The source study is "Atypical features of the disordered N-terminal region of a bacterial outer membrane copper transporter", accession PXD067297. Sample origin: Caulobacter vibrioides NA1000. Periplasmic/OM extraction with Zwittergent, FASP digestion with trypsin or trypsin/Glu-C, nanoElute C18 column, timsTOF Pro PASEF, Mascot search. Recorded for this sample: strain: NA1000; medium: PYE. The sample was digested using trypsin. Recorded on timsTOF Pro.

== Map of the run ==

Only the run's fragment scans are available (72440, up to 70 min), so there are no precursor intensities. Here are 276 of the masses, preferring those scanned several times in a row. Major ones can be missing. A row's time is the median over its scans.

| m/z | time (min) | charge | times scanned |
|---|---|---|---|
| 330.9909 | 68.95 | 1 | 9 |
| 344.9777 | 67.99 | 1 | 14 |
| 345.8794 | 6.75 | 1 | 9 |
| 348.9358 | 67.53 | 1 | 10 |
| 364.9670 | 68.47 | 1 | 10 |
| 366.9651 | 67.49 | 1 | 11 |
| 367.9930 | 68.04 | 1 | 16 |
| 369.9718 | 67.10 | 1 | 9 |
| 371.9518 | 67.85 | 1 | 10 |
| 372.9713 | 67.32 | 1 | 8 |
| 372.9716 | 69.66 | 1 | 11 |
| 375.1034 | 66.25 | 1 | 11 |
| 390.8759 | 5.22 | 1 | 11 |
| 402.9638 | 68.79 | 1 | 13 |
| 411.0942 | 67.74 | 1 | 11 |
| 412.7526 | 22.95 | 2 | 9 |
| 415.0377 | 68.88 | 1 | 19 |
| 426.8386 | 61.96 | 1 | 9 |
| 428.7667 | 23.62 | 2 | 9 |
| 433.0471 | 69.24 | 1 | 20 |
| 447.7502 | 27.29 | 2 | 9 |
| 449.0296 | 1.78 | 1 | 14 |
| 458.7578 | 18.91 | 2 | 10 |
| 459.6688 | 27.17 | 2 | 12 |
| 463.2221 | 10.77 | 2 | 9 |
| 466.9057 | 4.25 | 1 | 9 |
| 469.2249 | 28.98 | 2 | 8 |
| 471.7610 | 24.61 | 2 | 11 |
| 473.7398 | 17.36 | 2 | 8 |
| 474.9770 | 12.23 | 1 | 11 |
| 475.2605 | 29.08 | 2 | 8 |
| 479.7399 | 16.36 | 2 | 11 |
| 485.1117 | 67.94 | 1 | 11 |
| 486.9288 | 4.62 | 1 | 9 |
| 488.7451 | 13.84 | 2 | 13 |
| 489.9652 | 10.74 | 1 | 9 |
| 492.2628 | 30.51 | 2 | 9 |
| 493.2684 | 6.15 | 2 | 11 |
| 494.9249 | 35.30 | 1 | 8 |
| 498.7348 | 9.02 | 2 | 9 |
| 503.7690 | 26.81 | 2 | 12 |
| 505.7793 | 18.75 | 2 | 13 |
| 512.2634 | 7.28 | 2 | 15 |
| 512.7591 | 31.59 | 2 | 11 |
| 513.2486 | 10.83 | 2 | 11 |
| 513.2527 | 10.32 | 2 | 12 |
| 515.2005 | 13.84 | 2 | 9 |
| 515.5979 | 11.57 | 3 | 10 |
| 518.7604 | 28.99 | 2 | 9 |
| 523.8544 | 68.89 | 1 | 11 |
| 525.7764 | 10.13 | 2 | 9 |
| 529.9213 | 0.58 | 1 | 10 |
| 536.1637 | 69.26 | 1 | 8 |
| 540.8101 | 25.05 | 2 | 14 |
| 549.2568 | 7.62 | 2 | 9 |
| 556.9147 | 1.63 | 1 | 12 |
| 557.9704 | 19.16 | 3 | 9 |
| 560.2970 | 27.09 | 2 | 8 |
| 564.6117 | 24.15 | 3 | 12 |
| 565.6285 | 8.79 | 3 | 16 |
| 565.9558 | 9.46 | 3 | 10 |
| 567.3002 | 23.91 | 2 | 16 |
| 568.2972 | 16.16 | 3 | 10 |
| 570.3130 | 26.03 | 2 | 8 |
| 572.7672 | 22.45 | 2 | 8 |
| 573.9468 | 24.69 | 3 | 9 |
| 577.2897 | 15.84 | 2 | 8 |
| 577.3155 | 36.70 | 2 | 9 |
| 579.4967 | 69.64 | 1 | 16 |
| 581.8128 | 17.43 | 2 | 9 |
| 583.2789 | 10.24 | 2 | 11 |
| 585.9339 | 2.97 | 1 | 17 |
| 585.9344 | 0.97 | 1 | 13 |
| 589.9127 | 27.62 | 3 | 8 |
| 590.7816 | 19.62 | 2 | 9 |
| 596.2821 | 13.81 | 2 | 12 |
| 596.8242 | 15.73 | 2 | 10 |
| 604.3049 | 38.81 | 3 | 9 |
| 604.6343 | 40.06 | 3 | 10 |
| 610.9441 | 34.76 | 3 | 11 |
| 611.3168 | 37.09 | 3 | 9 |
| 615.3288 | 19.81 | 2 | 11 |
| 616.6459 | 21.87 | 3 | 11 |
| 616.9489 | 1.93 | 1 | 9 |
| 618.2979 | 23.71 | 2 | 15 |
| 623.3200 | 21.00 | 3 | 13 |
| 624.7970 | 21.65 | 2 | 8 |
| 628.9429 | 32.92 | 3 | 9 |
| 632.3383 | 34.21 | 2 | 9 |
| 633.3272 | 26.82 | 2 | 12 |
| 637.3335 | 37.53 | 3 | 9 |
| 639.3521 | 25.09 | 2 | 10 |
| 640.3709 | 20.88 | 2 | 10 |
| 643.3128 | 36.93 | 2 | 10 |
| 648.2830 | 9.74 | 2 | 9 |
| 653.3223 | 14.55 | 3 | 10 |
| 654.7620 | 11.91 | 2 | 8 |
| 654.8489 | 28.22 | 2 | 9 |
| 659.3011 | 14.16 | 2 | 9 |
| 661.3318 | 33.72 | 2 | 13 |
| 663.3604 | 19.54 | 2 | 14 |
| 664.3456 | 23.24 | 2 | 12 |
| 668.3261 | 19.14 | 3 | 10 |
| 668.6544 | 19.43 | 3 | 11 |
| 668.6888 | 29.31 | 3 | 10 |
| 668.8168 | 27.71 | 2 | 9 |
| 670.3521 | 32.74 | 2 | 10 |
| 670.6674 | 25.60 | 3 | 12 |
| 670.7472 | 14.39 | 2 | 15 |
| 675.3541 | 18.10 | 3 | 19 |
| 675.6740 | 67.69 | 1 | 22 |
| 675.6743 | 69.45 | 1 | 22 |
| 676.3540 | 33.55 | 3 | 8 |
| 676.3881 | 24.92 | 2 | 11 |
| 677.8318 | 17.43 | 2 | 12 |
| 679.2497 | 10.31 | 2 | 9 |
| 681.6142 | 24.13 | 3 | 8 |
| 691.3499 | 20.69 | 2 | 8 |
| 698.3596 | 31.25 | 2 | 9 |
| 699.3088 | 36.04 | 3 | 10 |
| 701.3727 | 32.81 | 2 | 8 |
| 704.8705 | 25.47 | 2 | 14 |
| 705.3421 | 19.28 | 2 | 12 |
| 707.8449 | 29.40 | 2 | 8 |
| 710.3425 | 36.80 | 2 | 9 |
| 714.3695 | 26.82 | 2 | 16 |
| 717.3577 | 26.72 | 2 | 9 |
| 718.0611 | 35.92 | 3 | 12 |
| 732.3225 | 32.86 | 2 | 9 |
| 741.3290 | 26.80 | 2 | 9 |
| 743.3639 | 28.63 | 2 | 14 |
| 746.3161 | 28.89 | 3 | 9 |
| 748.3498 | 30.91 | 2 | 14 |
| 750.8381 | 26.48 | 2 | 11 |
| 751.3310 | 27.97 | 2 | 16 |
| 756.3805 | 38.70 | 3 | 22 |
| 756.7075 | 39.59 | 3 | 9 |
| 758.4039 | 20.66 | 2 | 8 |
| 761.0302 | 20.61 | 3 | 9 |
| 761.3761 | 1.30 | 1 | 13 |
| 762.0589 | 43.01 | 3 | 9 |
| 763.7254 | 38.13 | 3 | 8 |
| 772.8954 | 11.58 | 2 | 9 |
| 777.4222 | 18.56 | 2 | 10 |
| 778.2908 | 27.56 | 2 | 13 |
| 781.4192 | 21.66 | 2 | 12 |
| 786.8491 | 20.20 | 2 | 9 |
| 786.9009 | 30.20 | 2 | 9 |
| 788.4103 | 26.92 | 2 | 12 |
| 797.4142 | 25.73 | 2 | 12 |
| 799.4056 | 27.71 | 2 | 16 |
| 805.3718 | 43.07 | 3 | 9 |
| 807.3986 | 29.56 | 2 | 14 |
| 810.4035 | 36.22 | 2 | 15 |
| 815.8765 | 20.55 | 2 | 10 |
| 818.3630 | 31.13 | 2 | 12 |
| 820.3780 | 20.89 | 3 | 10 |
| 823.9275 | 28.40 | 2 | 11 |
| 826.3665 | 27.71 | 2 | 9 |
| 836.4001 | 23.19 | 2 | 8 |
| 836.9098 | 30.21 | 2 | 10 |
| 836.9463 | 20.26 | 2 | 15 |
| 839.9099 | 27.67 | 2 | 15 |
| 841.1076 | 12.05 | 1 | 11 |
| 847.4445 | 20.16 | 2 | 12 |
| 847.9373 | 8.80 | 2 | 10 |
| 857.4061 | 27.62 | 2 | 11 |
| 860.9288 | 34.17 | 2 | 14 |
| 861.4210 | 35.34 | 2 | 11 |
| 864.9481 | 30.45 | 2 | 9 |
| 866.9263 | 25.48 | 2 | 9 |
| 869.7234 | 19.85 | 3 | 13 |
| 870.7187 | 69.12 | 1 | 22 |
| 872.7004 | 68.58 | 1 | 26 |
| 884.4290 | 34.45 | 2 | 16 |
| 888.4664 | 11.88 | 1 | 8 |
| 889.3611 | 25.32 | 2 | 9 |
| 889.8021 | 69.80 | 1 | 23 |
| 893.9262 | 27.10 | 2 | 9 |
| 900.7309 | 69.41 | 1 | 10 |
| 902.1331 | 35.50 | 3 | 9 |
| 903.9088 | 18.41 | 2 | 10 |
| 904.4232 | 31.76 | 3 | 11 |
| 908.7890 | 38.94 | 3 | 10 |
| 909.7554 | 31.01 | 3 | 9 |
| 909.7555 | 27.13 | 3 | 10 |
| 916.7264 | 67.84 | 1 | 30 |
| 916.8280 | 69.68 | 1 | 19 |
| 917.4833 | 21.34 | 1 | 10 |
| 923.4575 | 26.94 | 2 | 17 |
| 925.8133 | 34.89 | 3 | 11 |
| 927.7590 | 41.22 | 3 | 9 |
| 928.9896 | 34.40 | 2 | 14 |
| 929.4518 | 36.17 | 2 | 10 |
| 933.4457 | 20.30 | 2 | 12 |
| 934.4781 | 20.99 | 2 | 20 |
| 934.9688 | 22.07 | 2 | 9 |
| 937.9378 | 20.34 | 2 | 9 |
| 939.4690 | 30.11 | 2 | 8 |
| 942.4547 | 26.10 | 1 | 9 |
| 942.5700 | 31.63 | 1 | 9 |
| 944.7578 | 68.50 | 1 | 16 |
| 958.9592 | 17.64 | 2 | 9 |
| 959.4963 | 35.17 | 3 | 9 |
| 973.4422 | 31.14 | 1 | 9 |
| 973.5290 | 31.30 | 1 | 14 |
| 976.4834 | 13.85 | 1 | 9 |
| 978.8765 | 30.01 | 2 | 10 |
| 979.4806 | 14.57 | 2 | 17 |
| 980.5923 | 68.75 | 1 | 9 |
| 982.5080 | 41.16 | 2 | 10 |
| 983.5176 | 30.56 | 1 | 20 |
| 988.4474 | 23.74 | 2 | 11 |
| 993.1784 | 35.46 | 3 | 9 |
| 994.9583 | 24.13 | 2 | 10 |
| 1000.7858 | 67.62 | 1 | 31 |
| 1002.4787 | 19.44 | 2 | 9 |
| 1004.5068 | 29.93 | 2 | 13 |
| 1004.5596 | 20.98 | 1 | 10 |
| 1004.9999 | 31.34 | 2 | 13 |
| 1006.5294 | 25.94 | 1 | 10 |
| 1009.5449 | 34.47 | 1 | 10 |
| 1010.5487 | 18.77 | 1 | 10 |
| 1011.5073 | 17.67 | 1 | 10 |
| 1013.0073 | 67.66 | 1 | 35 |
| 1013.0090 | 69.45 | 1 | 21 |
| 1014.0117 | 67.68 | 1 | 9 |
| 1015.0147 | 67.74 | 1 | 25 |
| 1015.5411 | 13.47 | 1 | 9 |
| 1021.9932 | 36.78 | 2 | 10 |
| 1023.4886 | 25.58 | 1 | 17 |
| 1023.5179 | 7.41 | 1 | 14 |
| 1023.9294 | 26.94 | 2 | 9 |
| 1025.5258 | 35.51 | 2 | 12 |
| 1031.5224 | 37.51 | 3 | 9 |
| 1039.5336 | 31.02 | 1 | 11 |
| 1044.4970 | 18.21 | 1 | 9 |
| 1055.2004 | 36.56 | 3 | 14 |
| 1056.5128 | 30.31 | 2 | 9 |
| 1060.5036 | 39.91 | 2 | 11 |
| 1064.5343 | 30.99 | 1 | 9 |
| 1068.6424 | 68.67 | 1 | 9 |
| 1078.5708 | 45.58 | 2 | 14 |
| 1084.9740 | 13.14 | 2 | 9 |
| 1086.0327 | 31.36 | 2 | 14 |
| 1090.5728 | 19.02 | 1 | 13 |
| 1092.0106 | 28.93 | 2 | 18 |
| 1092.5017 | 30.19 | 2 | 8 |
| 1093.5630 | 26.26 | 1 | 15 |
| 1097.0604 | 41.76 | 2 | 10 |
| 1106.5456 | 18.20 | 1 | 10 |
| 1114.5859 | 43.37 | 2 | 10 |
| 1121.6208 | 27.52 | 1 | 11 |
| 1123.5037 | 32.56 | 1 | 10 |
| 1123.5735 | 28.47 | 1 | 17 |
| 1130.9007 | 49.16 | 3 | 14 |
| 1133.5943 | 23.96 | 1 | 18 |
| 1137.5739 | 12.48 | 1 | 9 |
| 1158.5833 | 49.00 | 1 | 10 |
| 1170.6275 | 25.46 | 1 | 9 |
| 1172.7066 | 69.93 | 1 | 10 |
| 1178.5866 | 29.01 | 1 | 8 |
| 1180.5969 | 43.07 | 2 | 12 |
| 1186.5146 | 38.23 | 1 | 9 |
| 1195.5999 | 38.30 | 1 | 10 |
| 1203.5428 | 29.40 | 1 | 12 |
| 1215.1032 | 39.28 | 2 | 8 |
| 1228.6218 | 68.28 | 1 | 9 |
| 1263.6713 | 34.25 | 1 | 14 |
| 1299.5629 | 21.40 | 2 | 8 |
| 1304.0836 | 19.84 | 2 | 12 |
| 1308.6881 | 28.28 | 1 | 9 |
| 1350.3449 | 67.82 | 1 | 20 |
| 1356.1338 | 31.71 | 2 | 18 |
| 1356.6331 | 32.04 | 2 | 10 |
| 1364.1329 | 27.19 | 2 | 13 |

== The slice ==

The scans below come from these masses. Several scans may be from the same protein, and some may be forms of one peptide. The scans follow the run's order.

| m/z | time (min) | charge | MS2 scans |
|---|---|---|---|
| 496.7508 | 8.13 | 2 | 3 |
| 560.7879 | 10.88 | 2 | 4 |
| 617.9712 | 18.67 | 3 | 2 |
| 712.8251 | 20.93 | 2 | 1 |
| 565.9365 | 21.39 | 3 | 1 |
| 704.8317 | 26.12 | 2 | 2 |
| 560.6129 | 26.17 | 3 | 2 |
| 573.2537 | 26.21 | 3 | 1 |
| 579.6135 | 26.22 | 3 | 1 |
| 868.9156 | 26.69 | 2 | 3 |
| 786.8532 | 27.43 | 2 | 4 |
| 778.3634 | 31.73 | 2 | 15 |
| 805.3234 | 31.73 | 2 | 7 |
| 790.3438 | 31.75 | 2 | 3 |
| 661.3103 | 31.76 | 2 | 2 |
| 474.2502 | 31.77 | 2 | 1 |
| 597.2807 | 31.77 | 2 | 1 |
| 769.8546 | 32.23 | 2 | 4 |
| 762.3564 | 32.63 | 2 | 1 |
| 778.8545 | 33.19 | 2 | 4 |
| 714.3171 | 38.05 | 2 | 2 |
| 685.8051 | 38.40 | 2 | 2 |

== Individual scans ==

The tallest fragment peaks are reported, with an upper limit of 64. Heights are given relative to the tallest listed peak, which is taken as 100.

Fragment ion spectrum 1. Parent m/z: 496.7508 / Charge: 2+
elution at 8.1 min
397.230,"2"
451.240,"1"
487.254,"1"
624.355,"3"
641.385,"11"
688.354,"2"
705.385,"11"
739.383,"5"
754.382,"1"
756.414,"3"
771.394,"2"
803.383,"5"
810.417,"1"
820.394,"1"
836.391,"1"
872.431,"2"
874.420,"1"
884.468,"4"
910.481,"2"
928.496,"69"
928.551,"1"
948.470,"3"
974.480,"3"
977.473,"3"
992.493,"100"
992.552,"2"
Identified fragments:
- 705.385: y6
- 820.394: y7 +D
- 641.385: y6-CH4SO
- 688.354: y6-NH3
- 756.414: y7-CH4SO
- 803.383: y7-NH3
- 874.420: y8-NH3
- 754.382: b8-CH4SO
- 992.493: p
Hits:
1) TADGGIM[Oxidation]RR [moderate]
Source protein: TonB-dependent receptor (CCNA_00210, A0A0H3C4Q2), if the peptide is right

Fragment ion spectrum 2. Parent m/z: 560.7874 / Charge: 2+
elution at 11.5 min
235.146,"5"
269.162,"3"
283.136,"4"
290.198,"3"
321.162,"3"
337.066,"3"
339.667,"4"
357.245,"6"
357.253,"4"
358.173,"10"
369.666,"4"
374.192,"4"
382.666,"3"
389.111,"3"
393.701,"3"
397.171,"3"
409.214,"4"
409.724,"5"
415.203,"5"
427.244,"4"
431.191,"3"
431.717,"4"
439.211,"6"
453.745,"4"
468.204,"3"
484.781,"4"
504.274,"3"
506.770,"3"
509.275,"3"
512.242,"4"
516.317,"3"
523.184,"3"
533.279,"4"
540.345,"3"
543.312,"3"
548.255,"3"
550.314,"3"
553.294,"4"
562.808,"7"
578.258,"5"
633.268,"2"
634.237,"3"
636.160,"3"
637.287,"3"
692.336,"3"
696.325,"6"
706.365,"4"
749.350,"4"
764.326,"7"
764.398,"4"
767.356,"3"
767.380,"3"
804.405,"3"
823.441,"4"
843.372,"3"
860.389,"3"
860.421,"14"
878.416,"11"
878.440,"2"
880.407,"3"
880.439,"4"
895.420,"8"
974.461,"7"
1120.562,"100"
Identified fragments:
- 357.253: y3 +PIK
- 543.312: y5 +GE
- 706.365: y6 +Y
- 878.416: y8 +DG
- 358.173: b4
- 578.258: b6 +GY
- 764.326: b8 +GE
- 382.666: b8++
- 431.191: b9++ +P
- 974.461: b10 +I
- 860.421: y8-H2O
- 843.372: b9-H2O
- 1120.562: p
Hits:
1) GGKDGYGEPIK [very strong]
Source protein: TonB-dependent receptor (CCNA_00210, A0A0H3C4Q2)

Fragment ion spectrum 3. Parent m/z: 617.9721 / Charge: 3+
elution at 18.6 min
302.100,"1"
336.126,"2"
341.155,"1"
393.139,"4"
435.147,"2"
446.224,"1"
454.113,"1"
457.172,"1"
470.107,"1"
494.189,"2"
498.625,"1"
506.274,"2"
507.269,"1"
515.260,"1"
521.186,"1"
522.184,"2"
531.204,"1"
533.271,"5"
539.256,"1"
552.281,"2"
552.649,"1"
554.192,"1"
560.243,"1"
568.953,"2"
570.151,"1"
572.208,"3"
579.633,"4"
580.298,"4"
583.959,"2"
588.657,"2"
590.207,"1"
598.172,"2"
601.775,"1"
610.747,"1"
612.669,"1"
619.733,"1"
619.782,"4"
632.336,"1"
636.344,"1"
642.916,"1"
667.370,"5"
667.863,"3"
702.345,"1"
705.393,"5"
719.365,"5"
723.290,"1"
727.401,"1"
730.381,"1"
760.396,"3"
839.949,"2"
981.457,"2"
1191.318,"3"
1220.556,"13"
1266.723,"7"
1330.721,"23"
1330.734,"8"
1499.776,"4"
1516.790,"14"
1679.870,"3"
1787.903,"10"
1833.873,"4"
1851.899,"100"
Identified fragments:
- 705.393: y6
- 446.224: y8++ +AD
- 1330.721: y12
- 730.381: y13++ +E
- 1516.790: y14 +G
- 1679.870: y15 +Y
- 393.139: b4
- 522.184: b5 +E
- 552.281: y10-NH3++
- 1266.723: y12-CH4SO
- 1499.776: y14-NH3
- 494.189: a5
- 1851.899: p
Hits:
1) DGYGEPIKTADGGIM[Oxidation]RR [strong]
Source protein: TonB-dependent receptor (CCNA_00210, A0A0H3C4Q2)

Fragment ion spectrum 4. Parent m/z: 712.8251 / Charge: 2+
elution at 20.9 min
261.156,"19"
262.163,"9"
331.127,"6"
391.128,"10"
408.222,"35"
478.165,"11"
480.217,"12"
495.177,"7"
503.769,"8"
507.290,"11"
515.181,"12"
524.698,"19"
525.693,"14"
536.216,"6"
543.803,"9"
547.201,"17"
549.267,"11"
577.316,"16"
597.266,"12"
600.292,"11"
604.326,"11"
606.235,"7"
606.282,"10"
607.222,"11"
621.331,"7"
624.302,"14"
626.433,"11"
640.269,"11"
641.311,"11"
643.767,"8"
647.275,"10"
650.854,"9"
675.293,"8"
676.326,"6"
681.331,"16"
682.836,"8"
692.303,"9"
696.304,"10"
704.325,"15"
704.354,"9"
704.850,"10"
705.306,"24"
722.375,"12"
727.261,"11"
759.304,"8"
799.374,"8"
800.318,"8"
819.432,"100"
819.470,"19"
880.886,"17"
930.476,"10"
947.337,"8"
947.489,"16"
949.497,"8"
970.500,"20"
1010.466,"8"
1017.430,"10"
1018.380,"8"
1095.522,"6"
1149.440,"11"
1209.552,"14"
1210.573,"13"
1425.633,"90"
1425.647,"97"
Identified fragments:
- 261.156: y3 +GGK
- 408.222: y4 +F
- 507.290: y5 +V
- 621.331: y6 +N
- 722.375: y7 +T
- 819.432: y8 +P
- 947.489: y9 +Q
- 1209.552: y11 +DM[Oxidation]
- 331.127: b3 +SQD
- 478.165: b4 +M[Oxidation]
- 1017.430: b9
- 930.476: y9-NH3
- 704.325: p-NH3++
- 391.128: int. QDM[Oxidation]
Hits:
1) SQDM[Oxidation]QPTNVFGGK [very strong]
Source protein: TonB-dependent receptor (CCNA_00210, A0A0H3C4Q2)

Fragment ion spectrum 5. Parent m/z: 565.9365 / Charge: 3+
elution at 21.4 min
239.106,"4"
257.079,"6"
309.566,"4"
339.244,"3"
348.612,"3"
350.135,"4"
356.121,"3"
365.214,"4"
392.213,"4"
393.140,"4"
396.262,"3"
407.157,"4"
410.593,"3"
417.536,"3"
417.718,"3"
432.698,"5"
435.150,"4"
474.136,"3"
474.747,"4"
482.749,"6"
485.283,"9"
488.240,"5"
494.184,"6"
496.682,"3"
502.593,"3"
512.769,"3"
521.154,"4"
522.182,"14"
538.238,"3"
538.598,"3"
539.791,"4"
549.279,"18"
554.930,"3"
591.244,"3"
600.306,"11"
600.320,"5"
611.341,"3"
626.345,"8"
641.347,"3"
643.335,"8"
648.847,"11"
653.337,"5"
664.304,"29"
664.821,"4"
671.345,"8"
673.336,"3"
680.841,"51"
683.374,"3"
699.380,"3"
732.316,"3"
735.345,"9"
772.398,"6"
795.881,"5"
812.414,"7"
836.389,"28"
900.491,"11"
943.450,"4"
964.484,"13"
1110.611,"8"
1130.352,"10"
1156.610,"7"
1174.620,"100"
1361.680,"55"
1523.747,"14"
Against scan 3, this peptide measures about 156.11 Da lighter. Shared peaks include scan 3's b4 and b5. Moved by the same mass: scan 3's y6 to 549.279 (y5 here), y12 to 1174.620 (y11 here), y15 to 1523.747 (y14 here).
Identified fragments:
- 549.279: y5
- 664.304: y6 +D
- 735.345: y7 +A
- 836.389: y8 +T
- 964.484: y9 +K
- 482.749: y9++
- 1174.620: y11 +PI
- 680.841: y13++ +GE
- 1523.747: y14 +Y
- 393.140: b4
- 522.182: b5 +E
- 732.316: b7 +PI
- 485.283: y5-CH4SO
- 600.306: y6-CH4SO
- 671.345: y7-CH4SO
- 900.491: y9-CH4SO
- 1156.610: y11-H2O
- 643.335: y12-H2O++
- 648.847: y13-CH4SO++
- 943.450: b9-H2O
- 494.184: a5
- 350.135: int. YGE
- 407.157: int. GYGE
- 626.345: int. PIKTAD
Hits:
1) DGYGEPIKTADGGIM[Oxidation]R [very strong]
Source protein: TonB-dependent receptor (CCNA_00210, A0A0H3C4Q2)

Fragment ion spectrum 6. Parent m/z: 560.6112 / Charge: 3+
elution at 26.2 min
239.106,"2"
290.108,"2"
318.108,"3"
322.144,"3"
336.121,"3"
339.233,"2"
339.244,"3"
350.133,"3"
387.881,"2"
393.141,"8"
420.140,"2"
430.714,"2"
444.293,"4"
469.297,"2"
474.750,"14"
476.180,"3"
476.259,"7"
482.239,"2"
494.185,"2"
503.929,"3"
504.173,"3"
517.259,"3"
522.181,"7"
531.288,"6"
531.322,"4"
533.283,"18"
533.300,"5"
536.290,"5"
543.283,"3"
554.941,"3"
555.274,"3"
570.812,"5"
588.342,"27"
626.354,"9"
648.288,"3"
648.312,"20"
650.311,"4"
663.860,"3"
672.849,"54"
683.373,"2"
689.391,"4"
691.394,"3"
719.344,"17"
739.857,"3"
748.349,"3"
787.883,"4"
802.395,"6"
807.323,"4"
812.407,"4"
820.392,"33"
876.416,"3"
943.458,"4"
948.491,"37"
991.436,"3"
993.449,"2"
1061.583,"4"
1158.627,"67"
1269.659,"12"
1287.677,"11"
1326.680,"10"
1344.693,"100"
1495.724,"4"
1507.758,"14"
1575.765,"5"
Compared with scan 5, this peptide measures about 15.98 Da lighter. The peaks in common include that scan's b4 and b5. Moved by the same mass, divided by the ion's charge: that scan's y6 to 648.312, y9 to 948.491, y9++ to 474.750, y11 to 1158.627, y13++ to 672.849.
Identified fragments:
- 476.259: y4
- 533.283: y5 +G
- 648.312: y6 +D
- 719.344: y7 +A
- 820.392: y8 +T
- 948.491: y9 +K
- 474.750: y9++
- 1061.583: y10 +I
- 531.288: y10++
- 1158.627: y11 +P
- 1287.677: y12 +E
- 1344.693: y13 +G
- 672.849: y13++
- 1507.758: y14 +Y
- 336.121: b3 +DGY
- 393.141: b4 +G
- 522.181: b5 +E
- 430.714: b8++ +PIK
- 802.395: y8-H2O
- 570.812: y11-H2O++
- 1269.659: y12-H2O
- 1326.680: y13-H2O
- 318.108: b3-H2O
- 504.173: b5-H2O
- 943.458: b9-H2O
- 494.185: a5
- 554.941: p-NH3+++
- 350.133: int. YGE
- 626.354: int. PIKTAD
- 555.274: p-NH3+++ M+1
Hits:
1) DGYGEPIKTADGGIMR [strong]
Source protein: TonB-dependent receptor (CCNA_00210, A0A0H3C4Q2)

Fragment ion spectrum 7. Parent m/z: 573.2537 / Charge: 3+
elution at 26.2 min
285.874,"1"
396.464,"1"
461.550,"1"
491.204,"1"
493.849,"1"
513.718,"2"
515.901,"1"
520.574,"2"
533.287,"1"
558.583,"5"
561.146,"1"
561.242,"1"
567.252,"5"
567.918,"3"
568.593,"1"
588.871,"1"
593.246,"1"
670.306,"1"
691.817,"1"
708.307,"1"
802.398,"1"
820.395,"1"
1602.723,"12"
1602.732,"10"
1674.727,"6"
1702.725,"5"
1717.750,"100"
Identified fragments:
- 533.287: y5
- 820.395: y8 +TAD
- 691.817: y13++
- 461.550: y13+++
- 515.901: y14+++ +Y
- 1602.723: y15 +G
- 593.246: b11++
- 802.398: y8-H2O
- 491.204: b9-H2O++
- 567.252: p-H2O+++
- 1717.750: p
Hits:
1) DGYGEPIKTADGGIMR and a calcium ion in place of two protons (+37.947 Da), position not fixed by the fragments [weak]
Source protein: TonB-dependent receptor (CCNA_00210, A0A0H3C4Q2), if the peptide is right

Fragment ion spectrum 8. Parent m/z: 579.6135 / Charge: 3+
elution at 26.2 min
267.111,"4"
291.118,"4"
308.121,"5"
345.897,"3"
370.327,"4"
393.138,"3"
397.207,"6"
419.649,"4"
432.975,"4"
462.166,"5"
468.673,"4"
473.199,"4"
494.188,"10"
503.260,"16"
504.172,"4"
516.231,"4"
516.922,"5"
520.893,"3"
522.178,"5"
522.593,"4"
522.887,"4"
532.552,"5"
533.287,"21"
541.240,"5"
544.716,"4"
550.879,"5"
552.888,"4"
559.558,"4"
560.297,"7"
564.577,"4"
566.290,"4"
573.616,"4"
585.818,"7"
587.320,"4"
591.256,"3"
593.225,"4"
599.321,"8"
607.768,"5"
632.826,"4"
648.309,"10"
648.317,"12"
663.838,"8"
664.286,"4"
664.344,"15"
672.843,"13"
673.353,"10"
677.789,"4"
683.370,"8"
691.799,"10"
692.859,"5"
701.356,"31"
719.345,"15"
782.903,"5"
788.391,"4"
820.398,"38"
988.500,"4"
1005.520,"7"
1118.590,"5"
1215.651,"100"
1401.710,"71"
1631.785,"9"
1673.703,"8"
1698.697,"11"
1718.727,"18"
Relative to scan 6, the neutral mass is about 57.01 Da heavier. Shared peaks include scan 6's b4, b5, y5, y6, y7 and y8. Moved by the same mass, divided by the ion's charge: scan 6's y9 to 1005.520, y9++ to 503.260, y10 to 1118.590, y11 to 1215.651, y13 to 1401.710.
Identified fragments:
- 533.287: y5
- 648.317: y6 +D
- 719.345: y7 +A
- 820.398: y8 +T
- 1005.520: y9 +K[Carbamidomethyl]
- 503.260: y9++
- 1118.590: y10 +I
- 1215.651: y11 +P
- 672.843: y12++ +E
- 1401.710: y13 +G
- 701.356: y13++
- 782.903: y14++ +Y
- 393.138: b4
- 522.178: b5 +E
- 988.500: y9-NH3
- 599.321: y11-H2O++
- 663.838: y12-H2O++
- 664.344: y12-NH3++
- 692.859: y13-NH3++
- 504.172: b5-H2O
- 308.121: a3
- 494.188: a5
- 573.616: p-H2O+++
- 397.207: int. GEPI
- 683.370: int. PIK[Carbamidomethyl]TAD
Hits:
1) DGYGEPIK[Carbamidomethyl]TADGGIMR [strong]
Source protein: TonB-dependent receptor (CCNA_00210, A0A0H3C4Q2)

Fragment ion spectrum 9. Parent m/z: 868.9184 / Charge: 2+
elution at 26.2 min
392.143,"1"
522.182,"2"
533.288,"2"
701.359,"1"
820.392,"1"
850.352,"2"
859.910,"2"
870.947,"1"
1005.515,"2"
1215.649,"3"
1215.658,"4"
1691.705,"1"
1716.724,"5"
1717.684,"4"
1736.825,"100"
Identified fragments:
- 533.288: y5
- 820.392: y8 +TAD
- 1005.515: y9 +K[Carbamidomethyl]
- 1215.649: y11 +PI
- 701.359: y13++ +GE
- 522.182: b5
- 859.910: p-H2O++
- 1736.825: p
Hits:
1) DGYGEPIK[Carbamidomethyl]TADGGIMR [weak]
Source protein: TonB-dependent receptor (CCNA_00210, A0A0H3C4Q2), if the peptide is right

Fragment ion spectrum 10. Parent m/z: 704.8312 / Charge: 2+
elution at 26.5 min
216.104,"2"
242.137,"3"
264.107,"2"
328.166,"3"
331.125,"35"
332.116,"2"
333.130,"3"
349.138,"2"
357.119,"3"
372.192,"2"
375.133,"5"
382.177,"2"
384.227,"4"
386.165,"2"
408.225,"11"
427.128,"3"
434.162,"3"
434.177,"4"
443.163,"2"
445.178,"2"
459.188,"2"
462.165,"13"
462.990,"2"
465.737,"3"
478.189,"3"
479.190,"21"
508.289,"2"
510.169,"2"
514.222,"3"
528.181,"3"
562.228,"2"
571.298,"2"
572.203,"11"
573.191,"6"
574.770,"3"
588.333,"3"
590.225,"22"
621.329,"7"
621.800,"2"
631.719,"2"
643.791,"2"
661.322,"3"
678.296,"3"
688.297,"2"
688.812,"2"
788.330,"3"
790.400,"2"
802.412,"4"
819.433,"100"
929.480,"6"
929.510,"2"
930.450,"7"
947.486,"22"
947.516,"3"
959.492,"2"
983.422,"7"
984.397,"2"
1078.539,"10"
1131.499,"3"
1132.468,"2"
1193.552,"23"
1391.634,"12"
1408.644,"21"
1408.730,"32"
Relative to scan 4, the neutral mass is about 15.99 Da lighter. Recurring here: scan 4's b3, y4, y6, y8 and y9. Moved by the same mass: that scan's y11 to 1193.552.
Identified fragments:
- 408.225: y4
- 621.329: y6 +NV
- 819.433: y8 +PT
- 947.486: y9 +Q
- 1078.539: y10 +M
- 1193.552: y11 +D
- 661.322: y12++ +Q
- 331.125: b3 +SQD
- 462.165: b4 +M
- 590.225: b5 +Q
- 788.330: b7 +PT
- 802.412: y8-NH3
- 929.480: y9-H2O
- 930.450: y9-NH3
- 465.737: y9-NH3++
- 572.203: b5-H2O
- 573.191: b5-NH3
- 983.422: b9-H2O
- 984.397: b9-NH3
- 1131.499: b10-NH3
- 562.228: a5
- 375.133: int. QDM
Hits:
1) SQDMQPTNVFGGK [very strong]
Source protein: TonB-dependent receptor (CCNA_00210, A0A0H3C4Q2)

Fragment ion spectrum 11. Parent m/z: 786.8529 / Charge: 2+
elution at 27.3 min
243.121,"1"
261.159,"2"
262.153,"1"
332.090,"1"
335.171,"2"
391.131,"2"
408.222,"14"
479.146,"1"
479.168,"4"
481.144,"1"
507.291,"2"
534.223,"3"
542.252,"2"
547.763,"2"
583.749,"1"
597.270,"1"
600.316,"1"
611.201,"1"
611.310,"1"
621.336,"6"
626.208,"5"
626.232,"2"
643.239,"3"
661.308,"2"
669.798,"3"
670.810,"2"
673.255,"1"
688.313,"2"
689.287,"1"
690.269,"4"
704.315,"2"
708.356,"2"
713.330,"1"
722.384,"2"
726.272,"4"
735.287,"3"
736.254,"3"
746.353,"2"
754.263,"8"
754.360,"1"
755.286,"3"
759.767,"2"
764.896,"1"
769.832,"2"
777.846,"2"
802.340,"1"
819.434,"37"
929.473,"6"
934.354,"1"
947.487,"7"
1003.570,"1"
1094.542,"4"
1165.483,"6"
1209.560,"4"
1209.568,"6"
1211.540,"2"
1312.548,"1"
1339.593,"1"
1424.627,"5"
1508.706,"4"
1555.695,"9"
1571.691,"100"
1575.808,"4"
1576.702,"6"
Relative to scan 4, the neutral mass is about 148.06 Da heavier. Recurring here: that scan's y3, y4, y5, y6, y7, y8, y9 and y11. Moved by the same mass: that scan's b4 to 626.208 (b5 here), b9 to 1165.483 (b10 here).
Identified fragments:
- 261.159: y3 +GGK
- 408.222: y4 +F
- 507.291: y5 +V
- 621.336: y6 +N
- 722.384: y7 +T
- 819.434: y8 +P
- 947.487: y9 +Q
- 1094.542: y10 +M[Oxidation]
- 547.763: y10++
- 1209.560: y11 +D
- 669.798: y12++ +Q[Deamidated]
- 713.330: y13++ +S
- 479.168: b4
- 626.208: b5 +M[Oxidation]
- 754.263: b6 +Q
- 1165.483: b10
- 1312.548: b11 +F
- 929.473: y9-H2O
- 704.315: y13-H2O++
- 690.269: b6-CH4SO
- 736.254: b6-H2O
- 934.354: b8-H2O
- 726.272: a6
- 777.846: p-H2O++
- 479.146: int. SQ[Deamidated]DM[Oxidation]
Hits:
1) FSQ[Deamidated]DM[Oxidation]QPTNVFGGK [strong]
Source protein: TonB-dependent receptor (CCNA_00210, A0A0H3C4Q2)

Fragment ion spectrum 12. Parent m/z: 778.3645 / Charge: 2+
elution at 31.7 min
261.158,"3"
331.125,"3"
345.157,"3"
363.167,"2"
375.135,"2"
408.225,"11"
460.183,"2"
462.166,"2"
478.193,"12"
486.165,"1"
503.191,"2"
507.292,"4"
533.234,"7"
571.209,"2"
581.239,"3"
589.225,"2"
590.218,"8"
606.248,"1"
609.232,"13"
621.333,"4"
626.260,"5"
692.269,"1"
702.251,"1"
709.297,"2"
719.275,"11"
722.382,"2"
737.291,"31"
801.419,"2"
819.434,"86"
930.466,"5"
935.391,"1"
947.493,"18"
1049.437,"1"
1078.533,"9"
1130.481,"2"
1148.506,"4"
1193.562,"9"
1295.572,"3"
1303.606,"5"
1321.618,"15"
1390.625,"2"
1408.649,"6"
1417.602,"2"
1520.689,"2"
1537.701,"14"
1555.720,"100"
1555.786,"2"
Relative to scan 10, the neutral mass is about 147.07 Da heavier. Recurring here: scan 10's y4, y6, y8, y9, y10 and y11. Shifted by that mass: that scan's b3 to 478.193 (b4 here), b4 to 609.232 (b5 here), b5 to 737.291 (b6 here), b7 to 935.391 (b8 here).
Identified fragments:
- 261.158: y3 +GGK
- 408.225: y4 +F
- 507.292: y5 +V
- 621.333: y6 +N
- 722.382: y7 +T
- 819.434: y8 +P
- 947.493: y9 +Q
- 1078.533: y10 +M
- 1193.562: y11 +D
- 1321.618: y12 +Q
- 1408.649: y13 +S
- 363.167: b3 +FSQ
- 478.193: b4 +D
- 609.232: b5 +M
- 737.291: b6 +Q
- 935.391: b8 +PT
- 1049.437: b9 +N
- 1148.506: b10 +V
- 1295.572: b11 +F
- 801.419: y8-H2O
- 930.466: y9-NH3
- 1303.606: y12-H2O
- 345.157: b3-H2O
- 460.183: b4-H2O
- 719.275: b6-H2O
- 581.239: a5
- 709.297: a6
- 1555.720: p
- 331.125: int. SQD
- 375.135: int. QDM
- 462.166: int. SQDM
- 503.191: int. QDMQ
Hits:
1) FSQDMQPTNVFGGK [very strong]
Source protein: TonB-dependent receptor (CCNA_00210, A0A0H3C4Q2)

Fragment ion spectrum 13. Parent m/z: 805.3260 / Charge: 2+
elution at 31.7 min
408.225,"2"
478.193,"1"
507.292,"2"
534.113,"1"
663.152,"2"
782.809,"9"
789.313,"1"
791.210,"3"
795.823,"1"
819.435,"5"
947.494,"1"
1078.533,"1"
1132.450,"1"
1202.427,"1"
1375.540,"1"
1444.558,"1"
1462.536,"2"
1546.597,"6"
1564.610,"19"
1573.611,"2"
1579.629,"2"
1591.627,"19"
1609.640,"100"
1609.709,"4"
Identified fragments:
- 408.225: y4
- 507.292: y5 +V
- 819.435: y8 +PTN
- 947.494: y9 +Q
Hits:
1) FSQDM[Oxidation]QPTNVFGGK plus a calcium ion in place of two protons (+37.947 Da), site not determined [weak]
Source protein: TonB-dependent receptor (CCNA_00210, A0A0H3C4Q2), if the peptide is right

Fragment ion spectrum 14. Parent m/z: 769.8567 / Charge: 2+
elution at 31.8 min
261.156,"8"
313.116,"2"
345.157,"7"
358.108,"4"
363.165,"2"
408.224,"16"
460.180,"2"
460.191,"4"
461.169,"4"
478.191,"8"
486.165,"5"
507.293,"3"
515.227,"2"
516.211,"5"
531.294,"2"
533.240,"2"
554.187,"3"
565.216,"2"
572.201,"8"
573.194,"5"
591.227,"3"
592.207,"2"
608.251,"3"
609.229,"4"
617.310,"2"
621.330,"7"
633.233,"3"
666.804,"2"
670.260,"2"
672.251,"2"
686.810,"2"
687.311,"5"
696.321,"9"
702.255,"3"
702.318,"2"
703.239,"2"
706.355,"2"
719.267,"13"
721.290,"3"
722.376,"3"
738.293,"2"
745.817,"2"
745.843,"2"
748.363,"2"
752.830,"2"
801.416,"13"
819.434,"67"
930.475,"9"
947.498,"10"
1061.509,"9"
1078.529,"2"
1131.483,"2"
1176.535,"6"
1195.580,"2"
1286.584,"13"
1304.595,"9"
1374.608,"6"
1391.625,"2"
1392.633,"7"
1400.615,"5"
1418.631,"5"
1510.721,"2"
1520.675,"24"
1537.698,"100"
Identified fragments:
- 261.156: y3 +GGK
- 408.224: y4 +F
- 507.293: y5 +V
- 621.330: y6 +N
- 722.376: y7 +T
- 819.434: y8 +P
- 930.475: y9 +Q[Ammonia-loss]
- 1061.509: y10 +M
- 1176.535: y11 +D
- 1304.595: y12 +Q
- 1391.625: y13 +S
- 696.321: y13++
- 363.165: b3 +FSQ
- 478.191: b4 +D
- 609.229: b5 +M
- 1131.483: b10
- 801.416: y8-H2O
- 1286.584: y12-H2O
- 1374.608: y13-NH3
- 687.311: y13-H2O++
- 345.157: b3-H2O
- 460.180: b4-H2O
- 461.169: b4-NH3
- 591.227: b5-H2O
- 592.207: b5-NH3
- 702.255: b6-H2O
- 703.239: b6-NH3
- 358.108: int. DMQ[Ammonia-loss]
- 486.165: int. QDMQ[Ammonia-loss]
Hits:
1) FSQDMQ[Ammonia-loss]PTNVFGGK [weak]
Source protein: TonB-dependent receptor (CCNA_00210, A0A0H3C4Q2), if the peptide is right

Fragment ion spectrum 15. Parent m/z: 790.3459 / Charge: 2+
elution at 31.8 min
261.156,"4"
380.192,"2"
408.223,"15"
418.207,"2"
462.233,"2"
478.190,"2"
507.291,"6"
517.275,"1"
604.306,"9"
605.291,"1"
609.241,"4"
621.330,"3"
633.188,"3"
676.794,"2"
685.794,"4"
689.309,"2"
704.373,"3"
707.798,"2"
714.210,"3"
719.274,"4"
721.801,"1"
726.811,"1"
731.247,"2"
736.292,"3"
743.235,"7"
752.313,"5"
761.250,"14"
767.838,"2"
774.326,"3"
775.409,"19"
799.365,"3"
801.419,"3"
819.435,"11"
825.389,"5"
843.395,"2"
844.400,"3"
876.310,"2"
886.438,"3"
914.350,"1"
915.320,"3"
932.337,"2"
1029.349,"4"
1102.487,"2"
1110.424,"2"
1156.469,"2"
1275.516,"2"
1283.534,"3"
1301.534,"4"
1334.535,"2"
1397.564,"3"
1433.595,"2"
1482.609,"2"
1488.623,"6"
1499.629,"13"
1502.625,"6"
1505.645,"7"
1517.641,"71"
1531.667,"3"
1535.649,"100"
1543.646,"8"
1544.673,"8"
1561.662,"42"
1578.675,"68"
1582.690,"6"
Identified fragments: no assignments
Hits: not identified

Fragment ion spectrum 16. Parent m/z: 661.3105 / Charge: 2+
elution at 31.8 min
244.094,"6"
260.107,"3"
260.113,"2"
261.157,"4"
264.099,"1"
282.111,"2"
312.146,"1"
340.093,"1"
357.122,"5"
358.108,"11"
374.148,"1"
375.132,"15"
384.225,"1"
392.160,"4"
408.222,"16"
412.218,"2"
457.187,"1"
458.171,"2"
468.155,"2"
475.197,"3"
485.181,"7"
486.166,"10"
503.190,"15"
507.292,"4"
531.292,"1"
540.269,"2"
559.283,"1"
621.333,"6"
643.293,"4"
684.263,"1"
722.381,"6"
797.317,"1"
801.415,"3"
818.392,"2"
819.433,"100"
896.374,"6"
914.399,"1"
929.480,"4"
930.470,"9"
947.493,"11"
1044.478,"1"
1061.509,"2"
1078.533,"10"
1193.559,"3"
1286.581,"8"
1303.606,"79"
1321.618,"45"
Relative to scan 10, this peptide measures about 87.04 Da lighter. Shared peaks include that scan's y4, y6, y8, y9, y10 and y11. Moved by the same mass: scan 10's b4 to 375.132 (b3 here), b5 to 503.190 (b4 here).
Identified fragments:
- 261.157: y3 +GGK
- 408.222: y4 +F
- 507.292: y5 +V
- 621.333: y6 +N
- 722.381: y7 +T
- 819.433: y8 +P
- 947.493: y9 +Q
- 1078.533: y10 +M
- 1193.559: y11 +D
- 244.094: b2 +QD
- 375.132: b3 +M
- 503.190: b4 +Q
- 914.399: b8
- 801.415: y8-H2O
- 929.480: y9-H2O
- 930.470: y9-NH3
- 1061.509: y10-NH3
- 357.122: b3-H2O
- 358.108: b3-NH3
- 485.181: b4-H2O
- 486.166: b4-NH3
- 684.263: b6-NH3
- 797.317: b7-H2O
- 475.197: a4
- 1321.618: p
- 260.107: int. MQ
- 412.218: int. PTNV
- 559.283: int. PTNVF
Hits:
1) QDMQPTNVFGGK [very strong]
Source protein: TonB-dependent receptor (CCNA_00210, A0A0H3C4Q2)

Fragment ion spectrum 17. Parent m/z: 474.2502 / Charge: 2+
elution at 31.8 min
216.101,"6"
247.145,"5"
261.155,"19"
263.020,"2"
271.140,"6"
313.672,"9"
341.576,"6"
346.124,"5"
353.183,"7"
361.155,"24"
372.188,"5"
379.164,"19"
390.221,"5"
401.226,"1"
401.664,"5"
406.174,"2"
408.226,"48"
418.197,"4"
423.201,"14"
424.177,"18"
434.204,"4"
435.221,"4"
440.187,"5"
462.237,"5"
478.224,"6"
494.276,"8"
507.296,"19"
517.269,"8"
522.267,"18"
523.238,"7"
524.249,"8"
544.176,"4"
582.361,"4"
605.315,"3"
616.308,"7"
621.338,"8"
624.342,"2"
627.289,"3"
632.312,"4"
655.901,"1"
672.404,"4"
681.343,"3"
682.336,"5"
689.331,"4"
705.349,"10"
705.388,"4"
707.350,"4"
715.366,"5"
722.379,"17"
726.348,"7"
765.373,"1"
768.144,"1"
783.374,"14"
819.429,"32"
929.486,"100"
Relative to scan 16, this peptide measures about 374.12 Da lighter. Shared peaks include that scan's y3, y4, y5, y6, y7 and y8.
Identified fragments:
- 261.155: y3 +GGK
- 408.226: y4 +F
- 507.296: y5 +V
- 621.338: y6 +N
- 722.379: y7 +T
- 819.429: y8 +P
- 705.349: y7-NH3
- 353.183: y7-NH3++
- 423.201: b4-H2O
- 424.177: b4-NH3
- 522.267: b5-H2O
- 726.348: b7-H2O
- 783.374: b8-H2O
- 247.145: int. VF
- 462.237: int. TNVF
- 616.308: int. PTNVFG
Hits:
1) QPTNVFGGK [very strong]
Source protein: TonB-dependent receptor (CCNA_00210, A0A0H3C4Q2)

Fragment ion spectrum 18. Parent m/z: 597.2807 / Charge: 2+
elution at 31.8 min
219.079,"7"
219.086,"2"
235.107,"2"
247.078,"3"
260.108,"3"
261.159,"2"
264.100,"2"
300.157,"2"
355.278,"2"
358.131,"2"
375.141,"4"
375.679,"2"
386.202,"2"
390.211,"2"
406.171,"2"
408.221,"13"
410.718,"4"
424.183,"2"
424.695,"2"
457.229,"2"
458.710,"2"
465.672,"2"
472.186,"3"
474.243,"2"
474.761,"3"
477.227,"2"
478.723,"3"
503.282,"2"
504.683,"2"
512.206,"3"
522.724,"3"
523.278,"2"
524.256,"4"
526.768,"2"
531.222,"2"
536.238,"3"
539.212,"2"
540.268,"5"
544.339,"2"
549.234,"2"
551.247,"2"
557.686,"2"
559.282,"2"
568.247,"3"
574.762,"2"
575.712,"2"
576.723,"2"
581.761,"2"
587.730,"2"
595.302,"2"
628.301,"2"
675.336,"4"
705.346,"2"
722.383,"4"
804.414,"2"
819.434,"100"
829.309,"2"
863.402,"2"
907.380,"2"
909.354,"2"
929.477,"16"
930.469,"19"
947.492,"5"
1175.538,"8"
Relative to scan 16, the neutral mass is about 128.06 Da lighter. Recurring here: that scan's y3, y4, y7, y8 and y9. Moved by the same mass: scan 16's b3 to 247.078 (b2 here).
Identified fragments:
- 261.159: y3 +GGK
- 408.221: y4 +F
- 722.383: y7 +TNV
- 819.434: y8 +P
- 947.492: y9 +Q
- 474.243: y9++
- 247.078: b2 +DM
- 472.186: b4 +QP
- 390.211: y4-H2O
- 705.346: y7-NH3
- 929.477: y9-H2O
- 930.469: y9-NH3
- 219.079: a2
- 260.108: int. MQ
Hits:
1) DMQPTNVFGGK [strong]
Source protein: TonB-dependent receptor (CCNA_00210, A0A0H3C4Q2)

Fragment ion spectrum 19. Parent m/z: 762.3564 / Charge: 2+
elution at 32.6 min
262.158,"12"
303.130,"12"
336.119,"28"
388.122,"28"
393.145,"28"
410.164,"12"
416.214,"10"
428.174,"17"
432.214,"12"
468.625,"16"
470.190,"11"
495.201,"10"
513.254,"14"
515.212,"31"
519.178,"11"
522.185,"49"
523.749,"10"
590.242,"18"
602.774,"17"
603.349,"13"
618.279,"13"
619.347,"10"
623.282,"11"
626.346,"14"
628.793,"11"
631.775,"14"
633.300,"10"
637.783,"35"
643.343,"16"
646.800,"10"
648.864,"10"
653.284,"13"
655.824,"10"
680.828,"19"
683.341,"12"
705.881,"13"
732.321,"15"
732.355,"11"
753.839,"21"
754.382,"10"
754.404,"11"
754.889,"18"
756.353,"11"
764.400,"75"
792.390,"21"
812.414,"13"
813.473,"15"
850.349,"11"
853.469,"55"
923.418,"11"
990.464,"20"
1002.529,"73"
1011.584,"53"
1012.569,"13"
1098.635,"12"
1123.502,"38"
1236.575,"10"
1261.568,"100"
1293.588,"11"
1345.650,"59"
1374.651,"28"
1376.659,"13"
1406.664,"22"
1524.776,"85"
Compared with scan 6, this peptide measures about 156.11 Da lighter. Recurring here: that scan's b3, b4 and b5. Moved by the same mass: that scan's y9 to 792.390 (y8 here), y11 to 1002.529 (y10 here).
Identified fragments:
- 792.390: y8
- 1002.529: y10 +PI
- 336.119: b3 +DGY
- 393.145: b4 +G
- 522.185: b5 +E
- 732.321: b7 +PI
- 602.774: b12++
- 1261.568: b13 +G
- 1374.651: b14 +I
- 753.839: p-NH3++
- 416.214: int. KTAD
Hits:
1) DGYGEPIKTADGGIM [very strong]
Source protein: TonB-dependent receptor (CCNA_00210, A0A0H3C4Q2)

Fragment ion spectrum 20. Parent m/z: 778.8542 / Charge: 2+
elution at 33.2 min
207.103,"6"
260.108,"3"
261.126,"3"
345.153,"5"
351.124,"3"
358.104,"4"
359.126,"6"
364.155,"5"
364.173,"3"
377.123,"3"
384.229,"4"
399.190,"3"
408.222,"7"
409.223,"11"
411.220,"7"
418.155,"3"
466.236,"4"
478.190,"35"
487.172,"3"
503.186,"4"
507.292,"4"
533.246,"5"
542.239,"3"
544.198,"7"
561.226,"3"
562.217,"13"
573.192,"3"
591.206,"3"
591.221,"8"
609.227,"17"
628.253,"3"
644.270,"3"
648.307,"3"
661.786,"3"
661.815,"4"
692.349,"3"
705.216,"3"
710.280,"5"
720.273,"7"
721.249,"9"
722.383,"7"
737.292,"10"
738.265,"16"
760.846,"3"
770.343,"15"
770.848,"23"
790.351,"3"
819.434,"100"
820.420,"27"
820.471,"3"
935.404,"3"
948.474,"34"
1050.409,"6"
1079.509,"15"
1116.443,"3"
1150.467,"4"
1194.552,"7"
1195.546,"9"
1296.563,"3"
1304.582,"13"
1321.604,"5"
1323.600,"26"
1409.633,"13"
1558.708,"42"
Relative to scan 12, this peptide measures about 0.98 Da heavier. Shared peaks include that scan's b4, b5, y4, y5, y7 and y8. Shifted by that mass: scan 12's b6 to 738.265, b9 to 1050.409, b11 to 1296.563, y9 to 948.474, y10 to 1079.509.
Identified fragments:
- 408.222: y4
- 507.292: y5 +V
- 722.383: y7 +TN
- 819.434: y8 +P
- 948.474: y9 +Q[Deamidated]
- 1079.509: y10 +M
- 1194.552: y11 +D
- 661.815: y12++ +Q
- 1409.633: y13 +S
- 478.190: b4
- 609.227: b5 +M
- 738.265: b6 +Q[Deamidated]
- 1050.409: b9 +PTN
- 1296.563: b11 +VF
- 466.236: y9-NH3++
- 1304.582: y12-H2O
- 345.153: b3-H2O
- 591.221: b5-H2O
- 720.273: b6-H2O
- 721.249: b6-NH3
- 710.280: a6
- 770.343: p-NH3++
- 770.848: p-NH3++ M+1
- 1195.546: y11 M+1
Hits:
1) FSQDMQ[Deamidated]PTNVFGGK [very strong]
Source protein: TonB-dependent receptor (CCNA_00210, A0A0H3C4Q2)

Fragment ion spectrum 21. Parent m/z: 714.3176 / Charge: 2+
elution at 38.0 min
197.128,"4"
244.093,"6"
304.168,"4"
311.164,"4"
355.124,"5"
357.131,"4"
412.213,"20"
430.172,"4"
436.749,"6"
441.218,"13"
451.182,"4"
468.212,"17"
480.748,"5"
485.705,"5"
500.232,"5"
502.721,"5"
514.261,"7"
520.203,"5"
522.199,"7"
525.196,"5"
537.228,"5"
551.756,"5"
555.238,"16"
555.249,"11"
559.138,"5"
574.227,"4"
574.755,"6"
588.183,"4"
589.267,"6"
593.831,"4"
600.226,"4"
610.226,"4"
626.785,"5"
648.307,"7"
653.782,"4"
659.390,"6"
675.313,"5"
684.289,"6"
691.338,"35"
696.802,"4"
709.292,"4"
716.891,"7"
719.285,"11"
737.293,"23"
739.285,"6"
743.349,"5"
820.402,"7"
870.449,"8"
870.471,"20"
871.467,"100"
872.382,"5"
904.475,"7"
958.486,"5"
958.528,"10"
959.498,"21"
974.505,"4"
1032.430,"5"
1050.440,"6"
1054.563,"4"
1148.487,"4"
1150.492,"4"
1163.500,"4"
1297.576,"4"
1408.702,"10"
Relative to scan 12, the neutral mass is about 128.09 Da lighter. The peaks in common include that scan's b6 and b10. Shifted by that mass: that scan's y8 to 691.338 (y7 here).
Identified fragments:
- 691.338: y7
- 737.293: b6
- 1148.487: b10
- 719.285: b6-H2O
- 709.292: a6
Hits:
1) FSQDMQPTNVFGG [weak]
Source protein: TonB-dependent receptor (CCNA_00210, A0A0H3C4Q2), if the peptide is right

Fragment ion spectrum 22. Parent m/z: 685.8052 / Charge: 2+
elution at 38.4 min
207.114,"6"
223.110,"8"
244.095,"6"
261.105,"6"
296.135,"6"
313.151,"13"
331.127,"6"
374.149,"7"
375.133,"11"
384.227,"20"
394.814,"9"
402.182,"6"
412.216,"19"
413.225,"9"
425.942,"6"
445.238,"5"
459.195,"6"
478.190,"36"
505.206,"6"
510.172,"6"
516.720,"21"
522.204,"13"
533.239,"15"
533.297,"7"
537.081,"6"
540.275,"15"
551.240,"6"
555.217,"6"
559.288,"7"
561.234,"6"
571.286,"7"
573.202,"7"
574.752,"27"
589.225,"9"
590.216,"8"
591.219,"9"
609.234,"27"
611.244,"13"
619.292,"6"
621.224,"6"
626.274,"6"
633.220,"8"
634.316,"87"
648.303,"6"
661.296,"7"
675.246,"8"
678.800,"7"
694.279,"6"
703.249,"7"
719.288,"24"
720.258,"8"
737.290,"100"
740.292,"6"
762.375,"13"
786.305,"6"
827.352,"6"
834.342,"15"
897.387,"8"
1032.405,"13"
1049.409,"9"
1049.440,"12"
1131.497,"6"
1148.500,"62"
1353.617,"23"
Against scan 12, this peptide measures about 185.12 Da lighter. The peaks in common include scan 12's b4, b5, b6, b9 and b10. Shifted by that mass: scan 12's y4 to 223.110 (y2 here), y8 to 634.316 (y6 here), y9 to 762.375 (y7 here).
Identified fragments:
- 223.110: y2 +FG
- 634.316: y6
- 762.375: y7 +Q
- 478.190: b4
- 609.234: b5 +M
- 737.290: b6 +Q
- 834.342: b7 +P
- 1049.440: b9 +TN
- 1148.500: b10 +V
- 591.219: b5-H2O
- 719.288: b6-H2O
- 720.258: b6-NH3
- 1032.405: b9-NH3
- 207.114: a2
- 313.151: int. PTN
- 375.133: int. QDM
- 412.216: int. PTNV
- 559.288: int. PTNVF
Hits:
1) FSQDMQPTNVFG [very strong]
Source protein: TonB-dependent receptor (CCNA_00210, A0A0H3C4Q2)

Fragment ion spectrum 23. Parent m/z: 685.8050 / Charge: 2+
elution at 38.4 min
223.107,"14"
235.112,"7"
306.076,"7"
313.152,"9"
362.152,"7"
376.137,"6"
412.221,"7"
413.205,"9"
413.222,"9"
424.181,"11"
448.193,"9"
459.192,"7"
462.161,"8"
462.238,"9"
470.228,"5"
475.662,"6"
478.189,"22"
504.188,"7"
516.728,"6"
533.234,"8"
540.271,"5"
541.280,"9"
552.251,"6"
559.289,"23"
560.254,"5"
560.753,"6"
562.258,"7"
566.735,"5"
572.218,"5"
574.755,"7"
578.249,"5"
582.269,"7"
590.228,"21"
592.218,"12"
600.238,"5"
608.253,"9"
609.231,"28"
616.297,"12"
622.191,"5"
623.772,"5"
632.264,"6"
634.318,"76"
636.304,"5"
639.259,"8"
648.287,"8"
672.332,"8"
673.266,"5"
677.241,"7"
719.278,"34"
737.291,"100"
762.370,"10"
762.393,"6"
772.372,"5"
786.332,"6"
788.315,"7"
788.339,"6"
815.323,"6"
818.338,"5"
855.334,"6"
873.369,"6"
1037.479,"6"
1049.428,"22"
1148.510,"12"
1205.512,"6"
The same precursor as scan 22 and at about the same time. The peaks in common include that scan's b4, b5, b6, b9, b10, y2, y6 and y7.
Identified fragments:
- 223.107: y2 +FG
- 634.318: y6
- 762.370: y7 +Q
- 235.112: b2 +FS
- 478.189: b4 +QD
- 609.231: b5 +M
- 737.291: b6 +Q
- 1049.428: b9 +PTN
- 1148.510: b10 +V
- 616.297: y6-H2O
- 1205.512: y11-H2O
- 592.218: b5-NH3
- 719.278: b6-H2O
- 313.152: int. PTN
- 462.161: int. SQDM
- 559.289: int. PTNVF
Hits:
1) FSQDMQPTNVFG [very strong]
Source protein: TonB-dependent receptor (CCNA_00210, A0A0H3C4Q2)

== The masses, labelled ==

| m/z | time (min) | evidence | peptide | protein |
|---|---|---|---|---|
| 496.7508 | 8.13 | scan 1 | TADGGIM[Oxidation]RR (uncertain) | TonB-dependent receptor (A0A0H3C4Q2), if the peptide is right |
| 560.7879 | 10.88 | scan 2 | GGKDGYGEPIK | TonB-dependent receptor (A0A0H3C4Q2) |
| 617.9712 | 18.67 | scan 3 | DGYGEPIKTADGGIM[Oxidation]RR | TonB-dependent receptor (A0A0H3C4Q2) |
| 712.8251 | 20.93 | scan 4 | SQDM[Oxidation]QPTNVFGGK | TonB-dependent receptor (A0A0H3C4Q2) |
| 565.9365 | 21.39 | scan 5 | DGYGEPIKTADGGIM[Oxidation]R | TonB-dependent receptor (A0A0H3C4Q2) |
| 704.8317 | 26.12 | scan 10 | SQDMQPTNVFGGK | TonB-dependent receptor (A0A0H3C4Q2) |
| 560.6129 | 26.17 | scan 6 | DGYGEPIKTADGGIMR | TonB-dependent receptor (A0A0H3C4Q2) |
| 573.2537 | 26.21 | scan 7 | DGYGEPIKTADGGIMR plus a calcium ion in place of two protons (+37.947 Da), site not determined (only a guess) | TonB-dependent receptor (A0A0H3C4Q2), if the peptide is right |
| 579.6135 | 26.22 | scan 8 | DGYGEPIK[Carbamidomethyl]TADGGIMR | TonB-dependent receptor (A0A0H3C4Q2) |
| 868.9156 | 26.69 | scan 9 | DGYGEPIK[Carbamidomethyl]TADGGIMR (only a guess) | TonB-dependent receptor (A0A0H3C4Q2), if the peptide is right |
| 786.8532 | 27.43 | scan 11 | FSQ[Deamidated]DM[Oxidation]QPTNVFGGK | TonB-dependent receptor (A0A0H3C4Q2) |
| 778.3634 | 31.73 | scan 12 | FSQDMQPTNVFGGK | TonB-dependent receptor (A0A0H3C4Q2) |
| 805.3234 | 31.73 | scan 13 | FSQDM[Oxidation]QPTNVFGGK plus a calcium ion in place of two protons (+37.947 Da), site not determined (only a guess) | TonB-dependent receptor (A0A0H3C4Q2), if the peptide is right |
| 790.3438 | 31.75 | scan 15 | no label | - |
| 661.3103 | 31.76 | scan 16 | QDMQPTNVFGGK | TonB-dependent receptor (A0A0H3C4Q2) |
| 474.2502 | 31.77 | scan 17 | QPTNVFGGK | TonB-dependent receptor (A0A0H3C4Q2) |
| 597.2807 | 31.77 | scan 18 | DMQPTNVFGGK | TonB-dependent receptor (A0A0H3C4Q2) |
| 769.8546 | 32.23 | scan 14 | FSQDMQ[Ammonia-loss]PTNVFGGK (only a guess) | TonB-dependent receptor (A0A0H3C4Q2), if the peptide is right |
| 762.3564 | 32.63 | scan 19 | DGYGEPIKTADGGIM | TonB-dependent receptor (A0A0H3C4Q2) |
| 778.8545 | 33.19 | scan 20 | FSQDMQ[Deamidated]PTNVFGGK | TonB-dependent receptor (A0A0H3C4Q2) |
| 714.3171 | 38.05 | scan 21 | FSQDMQPTNVFGG (uncertain) | TonB-dependent receptor (A0A0H3C4Q2), if the peptide is right |
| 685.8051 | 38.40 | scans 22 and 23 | FSQDMQPTNVFG | TonB-dependent receptor (A0A0H3C4Q2) |

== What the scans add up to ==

- Scans 2, 3, 4, 5, 6, 8, 10, 11, 12, 16, 17, 18, 19, 20, 22 and 23: 10 peptides of TonB-dependent receptor (CCNA_00210, A0A0H3C4Q2). These scans cover residues 425-455 of its 803 residues. Scans 1, 7, 9, 13, 14 and 21 may belong here too.